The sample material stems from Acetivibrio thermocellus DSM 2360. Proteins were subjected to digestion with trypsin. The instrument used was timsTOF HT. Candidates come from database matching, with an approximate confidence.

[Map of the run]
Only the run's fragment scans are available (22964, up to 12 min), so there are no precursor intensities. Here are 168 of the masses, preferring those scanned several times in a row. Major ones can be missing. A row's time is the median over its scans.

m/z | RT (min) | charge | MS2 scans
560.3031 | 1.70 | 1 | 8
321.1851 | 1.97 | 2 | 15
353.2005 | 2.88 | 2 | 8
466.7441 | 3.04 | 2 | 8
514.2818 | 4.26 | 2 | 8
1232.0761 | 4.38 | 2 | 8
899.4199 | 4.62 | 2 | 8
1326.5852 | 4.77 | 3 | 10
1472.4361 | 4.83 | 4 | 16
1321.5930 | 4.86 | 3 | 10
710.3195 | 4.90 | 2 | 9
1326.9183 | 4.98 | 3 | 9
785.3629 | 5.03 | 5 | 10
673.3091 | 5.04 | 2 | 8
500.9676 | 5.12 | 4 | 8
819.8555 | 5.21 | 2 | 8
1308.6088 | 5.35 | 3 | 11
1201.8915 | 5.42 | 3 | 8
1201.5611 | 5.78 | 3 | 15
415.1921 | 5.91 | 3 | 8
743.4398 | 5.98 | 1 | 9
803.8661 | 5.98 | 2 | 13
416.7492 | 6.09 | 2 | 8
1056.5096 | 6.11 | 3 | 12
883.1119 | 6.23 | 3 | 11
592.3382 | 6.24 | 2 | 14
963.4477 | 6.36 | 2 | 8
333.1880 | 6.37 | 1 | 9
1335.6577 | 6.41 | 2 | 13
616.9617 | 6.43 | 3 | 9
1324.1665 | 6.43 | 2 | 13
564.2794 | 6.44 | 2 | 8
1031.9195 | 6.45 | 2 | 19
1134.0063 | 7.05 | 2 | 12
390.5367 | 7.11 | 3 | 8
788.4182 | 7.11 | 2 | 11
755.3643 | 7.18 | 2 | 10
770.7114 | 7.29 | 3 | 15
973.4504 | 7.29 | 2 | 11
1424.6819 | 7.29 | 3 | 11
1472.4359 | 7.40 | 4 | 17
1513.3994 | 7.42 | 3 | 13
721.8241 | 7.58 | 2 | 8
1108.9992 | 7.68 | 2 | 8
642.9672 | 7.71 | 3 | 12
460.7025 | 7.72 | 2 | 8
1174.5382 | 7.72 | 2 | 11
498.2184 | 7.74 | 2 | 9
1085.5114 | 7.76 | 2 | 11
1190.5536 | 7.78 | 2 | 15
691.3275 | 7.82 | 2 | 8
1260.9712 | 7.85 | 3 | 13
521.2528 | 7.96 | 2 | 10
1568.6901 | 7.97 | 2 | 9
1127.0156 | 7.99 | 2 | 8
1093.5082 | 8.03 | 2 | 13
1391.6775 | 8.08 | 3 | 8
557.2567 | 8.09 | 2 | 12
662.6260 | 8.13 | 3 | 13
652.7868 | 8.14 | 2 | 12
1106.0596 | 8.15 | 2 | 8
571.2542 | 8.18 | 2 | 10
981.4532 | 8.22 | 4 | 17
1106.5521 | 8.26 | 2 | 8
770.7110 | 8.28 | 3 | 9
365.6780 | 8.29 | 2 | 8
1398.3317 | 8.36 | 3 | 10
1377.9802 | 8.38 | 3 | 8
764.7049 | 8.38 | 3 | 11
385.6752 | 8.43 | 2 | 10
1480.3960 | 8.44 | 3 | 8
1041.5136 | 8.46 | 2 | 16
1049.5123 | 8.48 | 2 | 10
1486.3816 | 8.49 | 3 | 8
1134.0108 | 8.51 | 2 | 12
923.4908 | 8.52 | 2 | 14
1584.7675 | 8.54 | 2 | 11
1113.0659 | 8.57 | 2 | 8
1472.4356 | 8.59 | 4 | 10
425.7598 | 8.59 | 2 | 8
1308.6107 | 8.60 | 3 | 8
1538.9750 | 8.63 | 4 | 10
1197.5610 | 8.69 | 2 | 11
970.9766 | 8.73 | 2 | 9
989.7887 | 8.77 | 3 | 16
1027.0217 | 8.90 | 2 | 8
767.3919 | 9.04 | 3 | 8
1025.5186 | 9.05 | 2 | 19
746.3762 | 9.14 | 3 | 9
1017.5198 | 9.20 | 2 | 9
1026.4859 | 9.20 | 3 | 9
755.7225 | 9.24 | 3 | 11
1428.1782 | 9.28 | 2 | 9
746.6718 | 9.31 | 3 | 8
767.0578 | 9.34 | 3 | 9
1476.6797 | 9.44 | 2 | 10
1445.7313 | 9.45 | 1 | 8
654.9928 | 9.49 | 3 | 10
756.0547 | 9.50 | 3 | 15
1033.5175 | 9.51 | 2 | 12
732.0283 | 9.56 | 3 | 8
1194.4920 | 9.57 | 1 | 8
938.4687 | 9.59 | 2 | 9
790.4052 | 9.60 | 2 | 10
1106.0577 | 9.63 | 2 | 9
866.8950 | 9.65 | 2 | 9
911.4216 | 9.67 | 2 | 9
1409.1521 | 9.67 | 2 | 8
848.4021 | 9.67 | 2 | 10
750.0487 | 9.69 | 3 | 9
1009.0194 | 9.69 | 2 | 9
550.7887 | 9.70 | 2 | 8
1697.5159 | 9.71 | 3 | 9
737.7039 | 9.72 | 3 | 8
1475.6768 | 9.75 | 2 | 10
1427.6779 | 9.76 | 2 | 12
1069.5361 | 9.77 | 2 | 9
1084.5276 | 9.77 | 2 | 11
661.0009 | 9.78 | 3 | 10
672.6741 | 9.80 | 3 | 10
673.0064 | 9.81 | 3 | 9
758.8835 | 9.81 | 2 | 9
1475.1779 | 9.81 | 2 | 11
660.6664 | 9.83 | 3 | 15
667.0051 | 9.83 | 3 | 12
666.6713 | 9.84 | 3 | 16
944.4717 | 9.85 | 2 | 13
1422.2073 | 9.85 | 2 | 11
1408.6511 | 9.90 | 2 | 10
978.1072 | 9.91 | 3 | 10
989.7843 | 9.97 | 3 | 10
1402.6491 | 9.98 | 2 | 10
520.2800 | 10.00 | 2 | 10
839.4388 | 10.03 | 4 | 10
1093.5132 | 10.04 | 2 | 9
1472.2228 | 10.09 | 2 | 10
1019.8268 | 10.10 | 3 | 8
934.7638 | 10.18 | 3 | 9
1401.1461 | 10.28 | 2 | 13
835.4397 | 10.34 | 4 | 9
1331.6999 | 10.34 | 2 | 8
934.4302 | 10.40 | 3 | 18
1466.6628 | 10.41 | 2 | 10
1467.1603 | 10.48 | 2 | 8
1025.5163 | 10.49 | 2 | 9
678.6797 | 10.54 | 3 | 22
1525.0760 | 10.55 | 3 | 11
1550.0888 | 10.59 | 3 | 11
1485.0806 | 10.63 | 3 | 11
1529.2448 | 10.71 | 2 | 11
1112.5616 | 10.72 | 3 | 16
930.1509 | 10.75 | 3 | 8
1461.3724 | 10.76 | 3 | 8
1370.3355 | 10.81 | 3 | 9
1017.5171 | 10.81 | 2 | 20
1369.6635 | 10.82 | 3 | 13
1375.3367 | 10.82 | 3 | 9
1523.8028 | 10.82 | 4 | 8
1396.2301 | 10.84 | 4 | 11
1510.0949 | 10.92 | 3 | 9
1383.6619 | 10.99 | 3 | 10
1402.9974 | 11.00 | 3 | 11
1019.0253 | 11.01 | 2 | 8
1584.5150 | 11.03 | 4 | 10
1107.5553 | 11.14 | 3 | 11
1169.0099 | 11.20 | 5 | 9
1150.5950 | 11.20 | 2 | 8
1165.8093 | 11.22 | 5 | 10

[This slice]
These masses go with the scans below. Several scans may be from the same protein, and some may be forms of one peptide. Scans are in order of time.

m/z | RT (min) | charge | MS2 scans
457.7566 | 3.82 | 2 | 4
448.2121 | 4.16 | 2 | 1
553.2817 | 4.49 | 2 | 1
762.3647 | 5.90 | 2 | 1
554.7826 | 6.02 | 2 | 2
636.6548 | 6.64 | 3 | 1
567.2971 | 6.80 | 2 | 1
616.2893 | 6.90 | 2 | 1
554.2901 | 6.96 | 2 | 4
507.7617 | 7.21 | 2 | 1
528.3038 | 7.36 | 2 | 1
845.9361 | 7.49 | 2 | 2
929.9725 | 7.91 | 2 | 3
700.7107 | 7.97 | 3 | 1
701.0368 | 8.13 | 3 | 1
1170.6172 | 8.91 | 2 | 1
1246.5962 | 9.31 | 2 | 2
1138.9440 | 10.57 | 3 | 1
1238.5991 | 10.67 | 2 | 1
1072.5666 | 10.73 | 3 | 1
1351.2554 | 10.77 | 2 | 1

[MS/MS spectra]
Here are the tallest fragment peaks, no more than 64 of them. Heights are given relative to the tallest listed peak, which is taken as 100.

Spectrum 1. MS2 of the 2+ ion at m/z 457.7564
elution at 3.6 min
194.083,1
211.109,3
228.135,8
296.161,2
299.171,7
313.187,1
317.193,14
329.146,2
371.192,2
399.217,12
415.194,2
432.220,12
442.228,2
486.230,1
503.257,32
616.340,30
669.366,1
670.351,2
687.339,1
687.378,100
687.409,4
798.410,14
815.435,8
Ions assigned: 317.193 (y3 +AAR) | 616.340 (y6 +AVE) | 687.378 (y7 +A) | 228.135 (b2 +LN) | 299.171 (b3 +A) | 670.351 (y7-NH3) | 211.109 (b2-NH3) | 371.192 (int. AAVE)
Plausible peptides:
1. LNAAVEAAR, 98%

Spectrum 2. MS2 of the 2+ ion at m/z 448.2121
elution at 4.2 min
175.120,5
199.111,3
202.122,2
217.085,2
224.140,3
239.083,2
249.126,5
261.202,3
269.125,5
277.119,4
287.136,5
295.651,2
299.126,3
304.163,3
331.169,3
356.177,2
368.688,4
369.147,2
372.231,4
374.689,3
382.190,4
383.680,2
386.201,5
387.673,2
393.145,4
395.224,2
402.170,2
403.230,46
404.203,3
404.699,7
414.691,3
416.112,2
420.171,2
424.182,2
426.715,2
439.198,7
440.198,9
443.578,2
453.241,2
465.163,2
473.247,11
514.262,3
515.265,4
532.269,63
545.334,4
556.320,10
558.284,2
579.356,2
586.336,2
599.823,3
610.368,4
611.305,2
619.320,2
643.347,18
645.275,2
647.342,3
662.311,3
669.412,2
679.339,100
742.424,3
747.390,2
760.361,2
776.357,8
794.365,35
Ions assigned: 175.120 (y1 +R) | 304.163 (y2 +E) | 403.230 (y3 +V) | 532.269 (y4 +E) | 679.339 (y5 +F) | 794.365 (y6 +D) | 217.085 (b2 +TD) | 287.136 (y2-NH3) | 386.201 (y3-NH3) | 514.262 (y4-H2O) | 662.311 (y5-NH3) | 331.169 (y5-H2O++) | 776.357 (y6-H2O) | 439.198 (precursor-H2O++) | 249.126 (int. FE-CO) | 277.119 (int. FE)
Plausible peptides:
1. TDFEVER, 99%

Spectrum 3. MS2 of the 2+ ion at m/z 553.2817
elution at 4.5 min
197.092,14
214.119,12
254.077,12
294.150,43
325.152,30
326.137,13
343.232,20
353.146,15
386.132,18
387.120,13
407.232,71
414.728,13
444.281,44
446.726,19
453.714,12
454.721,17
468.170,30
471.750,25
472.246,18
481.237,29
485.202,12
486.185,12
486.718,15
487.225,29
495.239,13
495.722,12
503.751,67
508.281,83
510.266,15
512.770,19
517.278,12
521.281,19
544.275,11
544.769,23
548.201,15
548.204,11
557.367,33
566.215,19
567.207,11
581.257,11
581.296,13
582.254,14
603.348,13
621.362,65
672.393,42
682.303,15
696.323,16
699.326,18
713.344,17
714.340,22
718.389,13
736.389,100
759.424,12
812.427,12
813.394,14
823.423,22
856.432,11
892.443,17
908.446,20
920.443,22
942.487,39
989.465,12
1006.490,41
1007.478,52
Ions assigned: 294.150 (y2 +M(+15.99)K) | 407.232 (y3 +L) | 508.281 (y4 +T) | 621.362 (y5 +L) | 736.389 (y6 +D) | 823.423 (y7 +S) | 892.443 (y8 +S(-18.01)) | 446.726 (y8++) | 1006.490 (y9 +N) | 503.751 (y9++) | 214.119 (b2 +VN) | 485.202 (b5 +S(-18.01)SD) | 699.326 (b7 +LT) | 812.427 (b8 +L) | 343.232 (y3-CH4SO) | 444.281 (y4-CH4SO) | 557.367 (y5-CH4SO) | 603.348 (y5-H2O) | 672.393 (y6-CH4SO) | 718.389 (y6-H2O) | 759.424 (y7-CH4SO) | 414.728 (y8-CH4SO++) | 942.487 (y9-CH4SO) | 989.465 (y9-NH3) | 471.750 (y9-CH4SO++) | 495.239 (y9-NH3++) | 197.092 (b2-NH3) | 353.146 (b4-NH3) | 468.170 (b5-NH3) | 581.257 (b6-NH3) | 682.303 (b7-NH3) | 521.281 (precursor-CH4SO++) | 544.275 (precursor-H2O++) | 544.769 (precursor-NH3++) | 386.132 (int. NS(-18.01)SD)
Plausible peptides:
1. VNS(-18.01)SDLTLM(+15.99)K, 85%

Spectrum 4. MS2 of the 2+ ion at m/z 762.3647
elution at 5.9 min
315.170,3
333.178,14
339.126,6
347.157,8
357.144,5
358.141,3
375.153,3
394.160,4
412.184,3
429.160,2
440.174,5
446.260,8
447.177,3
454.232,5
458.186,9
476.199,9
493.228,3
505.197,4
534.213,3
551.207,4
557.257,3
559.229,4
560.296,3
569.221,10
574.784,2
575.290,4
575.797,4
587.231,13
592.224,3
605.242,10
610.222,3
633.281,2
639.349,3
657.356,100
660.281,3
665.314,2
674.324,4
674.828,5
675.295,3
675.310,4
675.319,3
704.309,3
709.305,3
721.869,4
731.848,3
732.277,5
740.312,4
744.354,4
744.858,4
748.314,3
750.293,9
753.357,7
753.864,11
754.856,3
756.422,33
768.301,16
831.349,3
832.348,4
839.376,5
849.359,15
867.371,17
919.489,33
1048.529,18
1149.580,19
Ions assigned: 333.178 (y3 +EGK) | 446.260 (y4 +L) | 560.296 (y5 +N) | 657.356 (y6 +P) | 756.422 (y7 +V) | 919.489 (y8 +Y) | 1048.529 (y9 +E) | 1149.580 (y10 +T) | 575.290 (y10++) | 375.153 (b4) | 476.199 (b5 +T) | 605.242 (b6 +E) | 768.301 (b7 +Y) | 867.371 (b8 +V) | 315.170 (y3-H2O) | 639.349 (y6-H2O) | 674.324 (y12-H2O++) | 674.828 (y12-NH3++) | 357.144 (b4-H2O) | 458.186 (b5-H2O) | 587.231 (b6-H2O) | 750.293 (b7-H2O) | 849.359 (b8-H2O) | 347.157 (a4) | 740.312 (a7) | 839.376 (a8) | 753.357 (precursor-H2O++) | 753.864 (precursor-NH3++) | 394.160 (int. TEY) | 454.232 (int. PNLE) | 493.228 (int. TEYV)
Plausible peptides:
1. GTSETEYVPNLEGK, 99%

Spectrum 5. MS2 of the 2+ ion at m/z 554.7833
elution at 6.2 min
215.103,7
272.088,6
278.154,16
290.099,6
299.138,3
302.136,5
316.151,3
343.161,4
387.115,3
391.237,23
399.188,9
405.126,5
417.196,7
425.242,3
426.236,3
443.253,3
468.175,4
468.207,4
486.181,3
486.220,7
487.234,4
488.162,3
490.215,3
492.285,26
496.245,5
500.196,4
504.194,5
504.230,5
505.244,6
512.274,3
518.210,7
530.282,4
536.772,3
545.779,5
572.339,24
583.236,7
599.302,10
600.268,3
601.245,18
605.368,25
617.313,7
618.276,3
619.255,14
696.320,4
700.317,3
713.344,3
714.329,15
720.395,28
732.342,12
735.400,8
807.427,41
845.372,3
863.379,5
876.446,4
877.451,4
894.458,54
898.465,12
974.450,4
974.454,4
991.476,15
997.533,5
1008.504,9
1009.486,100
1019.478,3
Ions assigned: 278.154 (y2 +MK) | 391.237 (y3 +L) | 492.285 (y4 +T) | 605.368 (y5 +L) | 720.395 (y6 +D) | 807.427 (y7 +S) | 894.458 (y8 +S) | 1009.486 (y9 +N(+0.98)) | 505.244 (y9++) | 215.103 (b2 +VN(+0.98)) | 302.136 (b3 +S) | 504.194 (b5 +SD) | 876.446 (y8-H2O) | 991.476 (y9-H2O) | 496.245 (y9-H2O++) | 486.181 (b5-H2O) | 700.317 (b7-H2O) | 545.779 (precursor-H2O++) | 272.088 (int. N(+0.98)SS-H2O) | 290.099 (int. N(+0.98)SS) | 316.151 (int. SDL) | 405.126 (int. N(+0.98)SSD) | 417.196 (int. SDLT) | 443.253 (int. DLTL) | 877.451 (y8-H2O M+1)
Plausible peptides:
1. VN(+0.98)SSDLTLMK, 98%

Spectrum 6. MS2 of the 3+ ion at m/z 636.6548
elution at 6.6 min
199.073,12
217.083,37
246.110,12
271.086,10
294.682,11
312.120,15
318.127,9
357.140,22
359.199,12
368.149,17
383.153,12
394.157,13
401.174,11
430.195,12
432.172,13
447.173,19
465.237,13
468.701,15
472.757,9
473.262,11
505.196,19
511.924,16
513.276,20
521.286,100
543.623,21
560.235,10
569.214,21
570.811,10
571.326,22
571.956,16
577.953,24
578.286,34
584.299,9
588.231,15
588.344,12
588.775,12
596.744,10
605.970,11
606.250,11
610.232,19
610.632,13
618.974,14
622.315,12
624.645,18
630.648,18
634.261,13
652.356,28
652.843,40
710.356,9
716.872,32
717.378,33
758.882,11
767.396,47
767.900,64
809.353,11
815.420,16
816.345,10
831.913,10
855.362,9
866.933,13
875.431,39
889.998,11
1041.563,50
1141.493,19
Ions assigned: 588.344 (y5) | 294.682 (y5++) | 717.378 (y6 +E) | 359.199 (y6++) | 472.757 (y8++ +NL) | 1041.563 (y9 +P) | 521.286 (y9++) | 570.811 (y10++ +V) | 652.356 (y11++ +Y) | 716.872 (y12++ +E) | 767.396 (y13++ +T) | 831.913 (y14++ +E) | 875.431 (y15++ +S) | 246.110 (b3 +GTS) | 571.326 (y5-NH3) | 758.882 (y13-NH3++) | 866.933 (y15-NH3++) | 357.140 (b4-H2O) | 630.648 (precursor-H2O+++) | 318.127 (int. TSE) | 394.157 (int. TEY) | 447.173 (int. SETE) | 473.262 (y8++ M+1) | 767.900 (y13++ M+1)
Plausible peptides:
1. GTSETEYVPNLEGKLDR, 90%

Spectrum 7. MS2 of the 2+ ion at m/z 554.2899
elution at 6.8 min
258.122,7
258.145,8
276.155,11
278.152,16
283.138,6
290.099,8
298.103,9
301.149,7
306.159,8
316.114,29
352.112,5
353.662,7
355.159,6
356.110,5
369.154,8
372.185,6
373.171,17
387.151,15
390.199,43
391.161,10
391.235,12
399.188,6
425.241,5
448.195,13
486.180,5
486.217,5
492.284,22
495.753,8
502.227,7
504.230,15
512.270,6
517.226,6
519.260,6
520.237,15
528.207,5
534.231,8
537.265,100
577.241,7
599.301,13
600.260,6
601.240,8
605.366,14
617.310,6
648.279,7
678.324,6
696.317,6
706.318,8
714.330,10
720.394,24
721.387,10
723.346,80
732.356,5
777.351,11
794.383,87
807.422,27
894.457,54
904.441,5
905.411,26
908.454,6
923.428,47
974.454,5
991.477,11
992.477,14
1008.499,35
Relative to scan 5, the neutral mass is about 0.99 Da lighter. Shared peaks include scan 5's y2, y3, y4, y5, y6, y7 and y8. Moved by the same mass: scan 5's b3 to 301.149, y9 to 1008.499.
Ions assigned: 278.152 (y2 +MK) | 391.235 (y3 +L) | 492.284 (y4 +T) | 605.366 (y5 +L) | 720.394 (y6 +D) | 807.422 (y7 +S) | 894.457 (y8 +S) | 1008.499 (y9 +N) | 301.149 (b3 +VNS) | 991.477 (y9-NH3) | 495.753 (y9-H2O++) | 283.138 (b3-H2O) | 486.180 (b5-NH3) | 290.099 (int. SSD)
Plausible peptides:
1. VNSSDLTLMK, 99%

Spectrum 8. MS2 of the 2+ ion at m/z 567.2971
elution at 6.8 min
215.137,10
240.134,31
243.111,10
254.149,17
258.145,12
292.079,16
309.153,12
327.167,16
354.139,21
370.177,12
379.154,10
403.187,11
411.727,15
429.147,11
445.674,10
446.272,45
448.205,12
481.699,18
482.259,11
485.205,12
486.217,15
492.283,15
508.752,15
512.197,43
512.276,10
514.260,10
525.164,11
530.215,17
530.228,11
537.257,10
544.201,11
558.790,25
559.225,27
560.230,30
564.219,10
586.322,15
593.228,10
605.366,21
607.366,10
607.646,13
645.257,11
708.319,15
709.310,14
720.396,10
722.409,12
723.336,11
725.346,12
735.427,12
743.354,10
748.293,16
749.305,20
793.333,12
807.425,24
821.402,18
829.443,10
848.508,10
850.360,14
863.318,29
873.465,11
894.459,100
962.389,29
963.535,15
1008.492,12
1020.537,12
Compared with scan 7, the neutral mass is about 26.01 Da heavier. The peaks in common include scan 7's y4, y5, y6, y7, y8 and y9. Shifted by that mass: that scan's b3 to 327.167.
Ions assigned: 492.283 (y4) | 605.366 (y5 +L) | 720.396 (y6 +D) | 807.425 (y7 +S) | 894.459 (y8 +S) | 1008.492 (y9 +N) | 240.134 (b2 +(+26.02)-VN) | 327.167 (b3 +S) | 743.354 (b7) | 309.153 (b3-H2O) | 512.197 (b5-NH3) | 725.346 (b7-H2O)
Plausible peptides:
1. (+26.02)-VNSSDLTLMK, 85%

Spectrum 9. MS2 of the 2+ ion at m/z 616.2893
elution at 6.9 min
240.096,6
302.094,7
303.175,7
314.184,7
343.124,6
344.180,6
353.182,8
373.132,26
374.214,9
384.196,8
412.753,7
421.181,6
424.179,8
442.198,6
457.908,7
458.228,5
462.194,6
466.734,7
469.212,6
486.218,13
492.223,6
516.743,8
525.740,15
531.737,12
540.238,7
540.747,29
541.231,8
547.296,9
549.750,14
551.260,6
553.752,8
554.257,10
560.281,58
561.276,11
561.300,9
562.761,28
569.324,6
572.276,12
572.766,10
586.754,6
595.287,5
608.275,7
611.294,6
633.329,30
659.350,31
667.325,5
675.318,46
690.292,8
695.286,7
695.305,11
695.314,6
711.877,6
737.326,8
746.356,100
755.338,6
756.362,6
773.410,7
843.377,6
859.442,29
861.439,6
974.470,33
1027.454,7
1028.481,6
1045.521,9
Ions assigned: 303.175 (y2 +QR) | 374.214 (y3 +A) | 675.318 (y5 +DW) | 746.356 (y6 +A) | 859.442 (y7 +I) | 974.470 (y8 +D) | 373.132 (b4) | 486.218 (b5 +I) | 1028.481 (y9-NH3) | 240.096 (b3-H2O)
Plausible peptides:
1. DAADIADWAQR, 99%

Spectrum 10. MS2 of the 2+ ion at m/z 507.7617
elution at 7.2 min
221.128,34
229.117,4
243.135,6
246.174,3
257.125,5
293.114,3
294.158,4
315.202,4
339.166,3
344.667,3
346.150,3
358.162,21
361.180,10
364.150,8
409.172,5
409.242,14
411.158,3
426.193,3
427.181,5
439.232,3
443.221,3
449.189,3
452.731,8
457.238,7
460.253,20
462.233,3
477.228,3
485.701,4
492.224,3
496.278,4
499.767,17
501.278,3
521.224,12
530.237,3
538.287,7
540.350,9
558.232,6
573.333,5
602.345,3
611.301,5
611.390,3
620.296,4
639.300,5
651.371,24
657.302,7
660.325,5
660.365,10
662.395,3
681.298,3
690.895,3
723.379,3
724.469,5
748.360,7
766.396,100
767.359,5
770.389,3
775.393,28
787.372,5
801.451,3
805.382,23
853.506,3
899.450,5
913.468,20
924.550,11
Ions assigned: 409.242 (y3 +YVK) | 538.287 (y4 +E) | 651.371 (y5 +L) | 766.396 (y6 +D) | 913.468 (y7 +F) | 457.238 (y7++) | 364.150 (b3 +TFD) | 477.228 (b4 +L) | 221.128 (a2) | 358.162 (int. DLE) | 521.224 (int. DLEY)
Plausible peptides:
1. TFDLEYVK, 99%

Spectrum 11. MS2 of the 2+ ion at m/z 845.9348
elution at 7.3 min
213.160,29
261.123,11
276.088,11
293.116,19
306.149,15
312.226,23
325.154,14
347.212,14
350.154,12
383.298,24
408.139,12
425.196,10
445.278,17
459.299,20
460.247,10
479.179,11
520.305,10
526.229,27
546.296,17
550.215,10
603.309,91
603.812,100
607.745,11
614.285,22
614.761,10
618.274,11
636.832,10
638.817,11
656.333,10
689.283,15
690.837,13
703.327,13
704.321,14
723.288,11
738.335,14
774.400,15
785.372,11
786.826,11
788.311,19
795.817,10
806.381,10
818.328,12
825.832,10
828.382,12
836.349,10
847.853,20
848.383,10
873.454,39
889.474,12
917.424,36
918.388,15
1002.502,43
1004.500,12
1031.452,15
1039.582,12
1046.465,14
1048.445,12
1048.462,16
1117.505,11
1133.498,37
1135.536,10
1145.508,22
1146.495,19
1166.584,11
Ions assigned: 460.247 (y4) | 703.327 (y6 +NE) | 917.424 (y8 +DV) | 1046.465 (y9 +E) | 1133.498 (y10 +S) | 213.160 (b2 +IV) | 312.226 (b3 +V) | 785.372 (y7-NH3)
Plausible peptides:
1. IVVVFSEDVNENQAK, 99%

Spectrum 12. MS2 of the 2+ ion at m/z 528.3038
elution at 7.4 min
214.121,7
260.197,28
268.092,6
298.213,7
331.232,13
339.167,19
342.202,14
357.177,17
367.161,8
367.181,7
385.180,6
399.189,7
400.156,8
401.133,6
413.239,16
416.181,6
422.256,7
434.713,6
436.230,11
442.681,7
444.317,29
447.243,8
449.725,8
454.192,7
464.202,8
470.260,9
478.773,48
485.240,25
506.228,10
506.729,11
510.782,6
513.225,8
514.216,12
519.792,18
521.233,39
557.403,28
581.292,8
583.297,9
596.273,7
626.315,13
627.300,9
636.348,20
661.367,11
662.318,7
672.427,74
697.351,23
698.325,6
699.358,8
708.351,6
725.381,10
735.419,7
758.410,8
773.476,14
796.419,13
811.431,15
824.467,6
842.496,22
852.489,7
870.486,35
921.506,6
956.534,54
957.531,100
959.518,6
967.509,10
Ions assigned: 260.197 (y2 +LK) | 331.232 (y3 +A) | 444.317 (y4 +L) | 557.403 (y5 +L) | 672.427 (y6 +D) | 773.476 (y7 +T) | 842.496 (y8 +S(-18.01)) | 956.534 (y9 +N) | 478.773 (y9++) | 214.121 (b2 +VN) | 725.381 (b7) | 796.419 (b8 +A) | 413.239 (y8-NH3++) | 470.260 (y9-NH3++) | 367.161 (b4-NH3) | 708.351 (b7-NH3) | 519.792 (precursor-NH3++) | 298.213 (int. LLA) | 342.202 (int. DLL) | 399.189 (int. S(-18.01)TDL)
Plausible peptides:
1. VNS(-18.01)TDLLALK, 90%

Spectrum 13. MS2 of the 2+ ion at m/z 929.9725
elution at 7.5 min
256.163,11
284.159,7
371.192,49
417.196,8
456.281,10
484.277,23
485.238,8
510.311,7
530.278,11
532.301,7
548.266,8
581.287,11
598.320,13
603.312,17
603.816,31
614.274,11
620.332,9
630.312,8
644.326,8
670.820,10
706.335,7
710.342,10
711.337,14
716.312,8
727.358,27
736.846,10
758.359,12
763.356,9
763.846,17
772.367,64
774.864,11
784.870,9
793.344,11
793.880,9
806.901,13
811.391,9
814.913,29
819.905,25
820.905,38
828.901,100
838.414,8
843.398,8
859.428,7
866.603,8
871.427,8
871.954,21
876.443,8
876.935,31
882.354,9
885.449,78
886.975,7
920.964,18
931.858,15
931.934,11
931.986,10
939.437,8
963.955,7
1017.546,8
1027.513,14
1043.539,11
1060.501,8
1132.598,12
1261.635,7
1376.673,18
Ions assigned: 532.301 (y5) | 1017.546 (y10) | 1132.598 (y11 +D) | 1261.635 (y12 +E) | 256.163 (b3 +IAA) | 371.192 (b4 +D) | 484.277 (b5 +L) | 598.320 (b6 +N) | 727.358 (b7 +E) | 1027.513 (b10 +DGK) | 772.367 (b15++) | 828.901 (b16++ +L) | 885.449 (b17++ +L) | 793.880 (y15-NH3++) | 581.287 (b6-NH3) | 710.342 (b7-NH3) | 706.335 (b14-NH3++) | 763.356 (b15-H2O++) | 763.846 (b15-NH3++) | 819.905 (b16-H2O++) | 876.443 (b17-H2O++) | 876.935 (b17-NH3++) | 456.281 (a5) | 920.964 (precursor-H2O++) | 417.196 (int. STDL)
Plausible peptides:
1. IAADLNEDGKVNSTDLLA, 99%

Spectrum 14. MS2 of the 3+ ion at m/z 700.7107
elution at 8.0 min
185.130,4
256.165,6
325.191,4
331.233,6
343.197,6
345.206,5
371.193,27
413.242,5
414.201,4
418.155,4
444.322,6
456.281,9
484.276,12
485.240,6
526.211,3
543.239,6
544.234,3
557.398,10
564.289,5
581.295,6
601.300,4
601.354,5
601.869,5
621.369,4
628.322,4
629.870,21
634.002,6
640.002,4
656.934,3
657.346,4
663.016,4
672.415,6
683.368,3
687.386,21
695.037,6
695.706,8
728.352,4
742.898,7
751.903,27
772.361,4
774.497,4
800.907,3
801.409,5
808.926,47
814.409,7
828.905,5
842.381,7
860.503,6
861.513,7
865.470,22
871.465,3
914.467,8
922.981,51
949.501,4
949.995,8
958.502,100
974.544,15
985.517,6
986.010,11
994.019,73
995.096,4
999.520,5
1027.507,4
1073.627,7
Against scan 13, this peptide measures about 241.18 Da heavier. Shared peaks include scan 13's b3, b4, b5, b10, b15++ and b16++.
Ions assigned: 331.233 (y3 +ALK) | 444.322 (y4 +L) | 557.398 (y5 +L) | 860.503 (y8 +STD) | 974.544 (y9 +N) | 1073.627 (y10 +V) | 601.354 (y11++ +K) | 629.870 (y12++ +G) | 687.386 (y13++ +D) | 751.903 (y14++ +E) | 808.926 (y15++ +N) | 865.470 (y16++ +L) | 922.981 (y17++ +D) | 958.502 (y18++ +A) | 994.019 (y19++ +A) | 663.016 (y19+++) | 185.130 (b2 +IA) | 256.165 (b3 +A) | 371.193 (b4 +D) | 484.276 (b5 +L) | 842.381 (b8 +NED) | 1027.507 (b10 +GK) | 772.361 (b15++) | 828.905 (b16++ +L) | 742.898 (y14-H2O++) | 914.467 (y17-NH3++) | 949.501 (y18-H2O++) | 949.995 (y18-NH3++) | 985.517 (y19-NH3++) | 581.295 (b6-NH3) | 343.197 (a4) | 456.281 (a5) | 695.037 (precursor-NH3+++) | 418.155 (int. NSTD) | 986.010 (y19-NH3++ M+1)
Plausible peptides:
1. IAADLNEDGKVNSTDLLALK, 99%

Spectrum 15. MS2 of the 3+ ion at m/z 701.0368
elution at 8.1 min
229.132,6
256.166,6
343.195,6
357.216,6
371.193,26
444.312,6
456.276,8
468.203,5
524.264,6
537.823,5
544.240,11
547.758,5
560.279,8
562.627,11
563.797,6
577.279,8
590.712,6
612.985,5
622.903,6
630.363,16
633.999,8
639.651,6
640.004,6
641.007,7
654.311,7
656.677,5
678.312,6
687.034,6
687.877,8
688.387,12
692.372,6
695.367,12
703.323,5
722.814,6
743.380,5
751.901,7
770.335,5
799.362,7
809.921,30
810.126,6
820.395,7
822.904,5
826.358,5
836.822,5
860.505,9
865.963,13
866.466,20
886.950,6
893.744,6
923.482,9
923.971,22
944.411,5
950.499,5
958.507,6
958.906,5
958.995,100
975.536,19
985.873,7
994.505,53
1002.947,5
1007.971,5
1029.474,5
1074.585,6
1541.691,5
Against scan 14, the neutral mass is about 0.98 Da heavier. Shared peaks include scan 14's b3, b4, y4 and y8. Shifted by that mass, divided by the ion's charge: that scan's y9 to 975.536, y12++ to 630.363, y13++ to 687.877, y16++ to 865.963, y17++ to 923.482.
Ions assigned: 444.312 (y4) | 860.505 (y8) | 975.536 (y9 +N(+0.98)) | 630.363 (y12++ +GKV) | 687.877 (y13++ +D) | 865.963 (y16++ +LNE) | 923.482 (y17++ +D) | 958.995 (y18++ +A) | 994.505 (y19++ +A) | 256.166 (b3 +IAA) | 371.193 (b4 +D) | 563.797 (b11++) | 958.507 (y9-NH3) | 820.395 (b16-H2O++) | 343.195 (a4) | 695.367 (precursor-NH3+++) | 866.466 (y16++ M+1)
Plausible peptides:
1. IAADLNEDGKVN(+0.98)STDLLALK, 98%

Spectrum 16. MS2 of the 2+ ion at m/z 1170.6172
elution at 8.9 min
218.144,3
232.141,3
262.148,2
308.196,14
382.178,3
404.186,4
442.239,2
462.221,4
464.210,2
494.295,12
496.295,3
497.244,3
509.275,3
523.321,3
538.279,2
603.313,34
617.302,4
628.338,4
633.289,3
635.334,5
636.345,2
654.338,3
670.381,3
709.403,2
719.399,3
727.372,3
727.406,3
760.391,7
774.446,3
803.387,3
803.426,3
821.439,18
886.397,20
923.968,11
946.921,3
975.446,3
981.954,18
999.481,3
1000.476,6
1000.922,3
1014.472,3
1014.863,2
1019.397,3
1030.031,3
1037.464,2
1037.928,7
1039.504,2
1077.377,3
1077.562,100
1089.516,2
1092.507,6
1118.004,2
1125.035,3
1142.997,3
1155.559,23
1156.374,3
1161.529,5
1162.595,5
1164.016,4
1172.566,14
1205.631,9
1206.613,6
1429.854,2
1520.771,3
Ions assigned: 232.141 (y2 +GR) | 404.186 (y4 +GD) | 617.302 (y6 +VN) | 886.397 (y9 +PGD) | 999.481 (y10 +I) | 760.391 (y15++) | 923.968 (y18++ +PTE) | 1077.562 (y21++ +PPL) | 494.295 (b5) | 821.439 (b8 +PTE) | 654.338 (y13-H2O++) | 803.426 (b8-H2O) | 308.196 (int. PPL) | 635.334 (int. PPLPTE)
Plausible peptides:
1. SVPPLPTEPPVQVIPGDVNGDGR, 90%

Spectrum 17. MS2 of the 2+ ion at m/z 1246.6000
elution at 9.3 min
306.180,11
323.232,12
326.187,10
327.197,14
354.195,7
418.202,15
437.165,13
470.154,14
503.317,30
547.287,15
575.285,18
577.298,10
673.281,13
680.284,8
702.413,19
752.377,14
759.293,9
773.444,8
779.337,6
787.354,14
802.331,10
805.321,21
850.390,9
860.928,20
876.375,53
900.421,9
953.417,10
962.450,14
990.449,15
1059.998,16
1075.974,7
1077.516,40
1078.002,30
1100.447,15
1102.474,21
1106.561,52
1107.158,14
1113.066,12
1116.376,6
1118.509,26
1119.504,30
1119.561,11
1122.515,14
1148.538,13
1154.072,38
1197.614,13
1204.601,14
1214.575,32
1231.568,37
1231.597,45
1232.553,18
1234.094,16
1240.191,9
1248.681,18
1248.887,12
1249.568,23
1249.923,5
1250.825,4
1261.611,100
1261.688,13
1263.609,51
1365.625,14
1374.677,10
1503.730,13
Ions assigned: 503.317 (y5) | 702.413 (y7 +AQ) | 773.444 (y8 +A) | 1261.611 (y12) | 1374.677 (y13 +I) | 1503.730 (y14 +E) | 752.377 (y14++) | 575.285 (b5) | 805.321 (b7 +DD) | 876.375 (b8 +A) | 1118.509 (b10 +LE) | 1231.597 (b11 +I) | 1197.614 (y12-CH4SO) | 673.281 (b6-NH3) | 1214.575 (b11-NH3) | 547.287 (a5) | 1119.504 (b10 M+1)
Plausible peptides:
1. LFGQEDDALEIPM(+15.99)DEAAQTLAAK, 90%

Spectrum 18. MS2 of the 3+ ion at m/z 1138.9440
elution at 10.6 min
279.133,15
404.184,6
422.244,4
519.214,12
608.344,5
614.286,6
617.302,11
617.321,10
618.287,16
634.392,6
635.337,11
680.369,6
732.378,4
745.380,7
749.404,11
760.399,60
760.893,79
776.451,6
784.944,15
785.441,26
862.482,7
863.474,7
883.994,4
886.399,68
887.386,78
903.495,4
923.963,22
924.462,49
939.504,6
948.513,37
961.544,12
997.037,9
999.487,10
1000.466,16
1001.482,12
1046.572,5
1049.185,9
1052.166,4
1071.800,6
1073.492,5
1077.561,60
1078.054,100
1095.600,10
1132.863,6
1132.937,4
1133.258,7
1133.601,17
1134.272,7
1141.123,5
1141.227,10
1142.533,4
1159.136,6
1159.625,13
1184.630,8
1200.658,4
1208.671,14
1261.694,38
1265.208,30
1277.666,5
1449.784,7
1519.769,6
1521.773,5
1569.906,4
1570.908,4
Compared with scan 16, the neutral mass is about 1074.59 Da heavier. The peaks in common include scan 16's y4, y6, y9, y10, y15++, y18++ and y21++.
Ions assigned: 404.184 (y4) | 617.302 (y6 +VN) | 886.399 (y9 +PGD) | 999.487 (y10 +I) | 1519.769 (y15) | 760.399 (y15++) | 923.963 (y18++ +PTE) | 1077.561 (y21++ +PPL) | 749.404 (b7) | 862.482 (b8 +I) | 961.544 (b9 +V) | 1261.694 (b12 +NSV) | 784.944 (b15++ +PPL) | 883.994 (b17++ +PT) | 948.513 (b18++ +E) | 997.037 (b19++ +P) | 1159.136 (b22++ +PVQ) | 1208.671 (b23++ +V) | 1265.208 (b24++ +I) | 732.378 (b7-NH3) | 939.504 (b18-H2O++) | 1132.937 (precursor-H2O+++) | 1133.258 (precursor-NH3+++) | 634.392 (int. PPVQVI) | 635.337 (int. PPLPTE) | 785.441 (b15++ M+1) | 1078.054 (y21++ M+1) | 1133.601 (precursor-NH3+++ M+1)
Plausible peptides:
1. AKPAFYAIVNSVPPLPTEPPVQVIPGDVNGDGR, 90%

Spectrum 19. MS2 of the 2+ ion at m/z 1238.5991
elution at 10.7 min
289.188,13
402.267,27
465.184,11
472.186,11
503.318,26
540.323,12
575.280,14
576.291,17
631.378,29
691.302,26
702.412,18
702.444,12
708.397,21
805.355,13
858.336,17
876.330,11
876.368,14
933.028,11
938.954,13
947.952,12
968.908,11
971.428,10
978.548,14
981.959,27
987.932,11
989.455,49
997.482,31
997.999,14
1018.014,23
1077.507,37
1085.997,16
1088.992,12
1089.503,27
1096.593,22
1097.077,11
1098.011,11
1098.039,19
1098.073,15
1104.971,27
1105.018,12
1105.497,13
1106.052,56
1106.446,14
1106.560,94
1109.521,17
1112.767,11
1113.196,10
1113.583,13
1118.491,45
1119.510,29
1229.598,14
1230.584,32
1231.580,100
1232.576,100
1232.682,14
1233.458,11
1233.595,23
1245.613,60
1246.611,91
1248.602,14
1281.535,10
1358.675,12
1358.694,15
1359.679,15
Compared with scan 17, the neutral mass is about 16.00 Da lighter. The peaks in common include that scan's b5, b8, b10, b11, y5 and y7. Shifted by that mass: scan 17's y12 to 1245.613, y13 to 1358.694.
Ions assigned: 289.188 (y3 +AAK) | 402.267 (y4 +L) | 503.318 (y5 +T) | 631.378 (y6 +Q) | 702.412 (y7 +A) | 1245.613 (y12) | 1358.694 (y13 +I) | 575.280 (b5) | 876.368 (b8 +DDA) | 989.455 (b9 +L) | 1118.491 (b10 +E) | 1231.580 (b11 +I) | 1229.598 (precursor-H2O++) | 1232.576 (b11 M+1) | 1246.611 (y12 M+1)
Plausible peptides:
1. LFGQEDDALEIPMDEAAQTLAAK, 90%

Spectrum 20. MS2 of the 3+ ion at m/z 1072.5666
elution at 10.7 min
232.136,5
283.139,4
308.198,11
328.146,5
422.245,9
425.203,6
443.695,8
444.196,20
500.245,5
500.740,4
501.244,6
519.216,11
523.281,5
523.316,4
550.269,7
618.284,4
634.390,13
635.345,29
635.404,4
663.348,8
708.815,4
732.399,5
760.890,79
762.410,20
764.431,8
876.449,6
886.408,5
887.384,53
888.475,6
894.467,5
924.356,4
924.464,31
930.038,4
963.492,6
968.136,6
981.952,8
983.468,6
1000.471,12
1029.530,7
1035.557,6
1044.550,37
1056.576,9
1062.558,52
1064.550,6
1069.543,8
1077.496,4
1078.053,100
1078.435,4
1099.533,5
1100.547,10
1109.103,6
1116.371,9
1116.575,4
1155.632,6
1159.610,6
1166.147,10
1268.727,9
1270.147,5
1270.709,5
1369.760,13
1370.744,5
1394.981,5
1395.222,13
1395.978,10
Relative to scan 18, this peptide measures about 199.13 Da lighter. Recurring here: scan 18's y9. Moved by the same mass: that scan's b7 to 550.269 (b5 here), b8 to 663.348 (b6 here), b9 to 762.410 (b7 here), b12 to 1062.558 (b10 here).
Ions assigned: 886.408 (y9) | 500.245 (y10++ +I) | 550.269 (b5) | 663.348 (b6 +I) | 762.410 (b7 +V) | 876.449 (b8 +N) | 963.492 (b9 +S) | 1062.558 (b10 +V) | 1159.610 (b11 +P) | 1369.760 (b13 +PL) | 1044.550 (b10-H2O) | 308.198 (int. PPL) | 425.203 (int. PTEP) | 634.390 (int. PPVQVI)
Plausible peptides:
1. PAFYAIVNSVPPLPTEPPVQVIPGDVNGDGR, 90%

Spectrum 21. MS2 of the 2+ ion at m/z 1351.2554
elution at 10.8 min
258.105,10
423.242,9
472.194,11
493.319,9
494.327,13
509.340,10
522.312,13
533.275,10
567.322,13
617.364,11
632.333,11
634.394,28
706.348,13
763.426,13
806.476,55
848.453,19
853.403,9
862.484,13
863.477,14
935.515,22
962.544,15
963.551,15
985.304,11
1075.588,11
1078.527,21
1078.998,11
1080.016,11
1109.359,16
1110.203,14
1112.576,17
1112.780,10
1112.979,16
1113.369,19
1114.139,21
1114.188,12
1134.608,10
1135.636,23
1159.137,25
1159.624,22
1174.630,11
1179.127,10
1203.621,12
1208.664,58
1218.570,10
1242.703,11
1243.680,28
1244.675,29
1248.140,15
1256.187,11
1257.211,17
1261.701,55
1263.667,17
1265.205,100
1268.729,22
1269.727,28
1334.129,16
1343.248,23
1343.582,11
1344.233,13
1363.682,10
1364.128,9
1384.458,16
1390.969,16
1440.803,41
Against scan 18, the neutral mass is about 713.31 Da lighter. The peaks in common include scan 18's b8, b12, b22++, b23++ and b24++.
Ions assigned: 806.476 (y8) | 935.515 (y9 +E) | 1440.803 (y14) | 862.484 (b8) | 1075.588 (b10 +VN) | 1261.701 (b12 +SV) | 1159.137 (b22++) | 1208.664 (b23++ +V) | 1265.205 (b24++ +I) | 1243.680 (b12-H2O) | 1244.675 (b12-NH3) | 1256.187 (b24-H2O++) | 634.394 (int. PPVQVI)
Plausible peptides:
1. AKPAFYAIVNSVPPLPTEPPVQVIPG, 90%

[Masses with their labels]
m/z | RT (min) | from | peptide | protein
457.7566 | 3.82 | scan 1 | LNAAVEAAR | Methyl-accepting chemotaxis sensory transducer (A3DC57)
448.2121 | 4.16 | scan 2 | TDFEVER | Ig domain protein (A3DHX1)
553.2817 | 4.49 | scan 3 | VNS(-18.01)SDLTLM(+15.99)K | Beta-xylanase (A3DGI0)
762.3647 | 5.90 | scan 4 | GTSETEYVPNLEGK | Ig domain protein (A3DHX1)
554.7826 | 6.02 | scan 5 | VN(+0.98)SSDLTLMK | Beta-xylanase (A3DGI0)
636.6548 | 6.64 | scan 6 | GTSETEYVPNLEGKLDR | Ig domain protein (A3DHX1)
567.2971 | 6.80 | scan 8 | (+26.02)-VNSSDLTLMK | Beta-xylanase (A3DGI0)
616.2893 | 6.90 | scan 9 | DAADIADWAQR | Ig domain protein (A3DHX1)
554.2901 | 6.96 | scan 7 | VNSSDLTLMK | Beta-xylanase (A3DGI0)
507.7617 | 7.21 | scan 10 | TFDLEYVK | Ig domain protein (A3DHX1)
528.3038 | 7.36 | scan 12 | VNS(-18.01)TDLLALK | Beta-xylanase (A3DGI0)
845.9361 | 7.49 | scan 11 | IVVVFSEDVNENQAK | Ig domain protein (A3DHX1)
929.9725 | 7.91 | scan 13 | IAADLNEDGKVNSTDLLA | Beta-xylanase (A3DGI0)
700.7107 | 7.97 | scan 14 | IAADLNEDGKVNSTDLLALK | Beta-xylanase (A3DGI0)
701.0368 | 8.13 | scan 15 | IAADLNEDGKVN(+0.98)STDLLALK | Beta-xylanase (A3DGI0)
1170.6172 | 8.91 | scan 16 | SVPPLPTEPPVQVIPGDVNGDGR | Beta-xylanase (A3DGI0)
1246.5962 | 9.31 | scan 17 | LFGQEDDALEIPM(+15.99)DEAAQTLAAK | Ig domain protein (A3DHX1)
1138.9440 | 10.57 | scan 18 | AKPAFYAIVNSVPPLPTEPPVQVIPGDVNGDGR | Beta-xylanase (A3DGI0)
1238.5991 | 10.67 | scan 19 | LFGQEDDALEIPMDEAAQTLAAK | Ig domain protein (A3DHX1)
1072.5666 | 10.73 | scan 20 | PAFYAIVNSVPPLPTEPPVQVIPGDVNGDGR | Beta-xylanase (A3DGI0)
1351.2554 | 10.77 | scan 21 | AKPAFYAIVNSVPPLPTEPPVQVIPG | Beta-xylanase (A3DGI0)

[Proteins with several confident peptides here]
- Scans 2, 4, 6, 9, 10, 11, 17 and 19: 7 peptides of Ig domain protein (Cthe_2348, A3DHX1). These scans cover residues 46-62, 72-94, 97-107, 482-489, 626-640 and 848-854 of its 1036 residues.
- Scans 3, 5, 7, 8, 12, 13, 14, 15, 16, 18, 20 and 21: 8 peptides of Beta-xylanase (Cthe_1838, A3DGI0). These scans cover residues 534-576 and 593-612 of its 619 residues.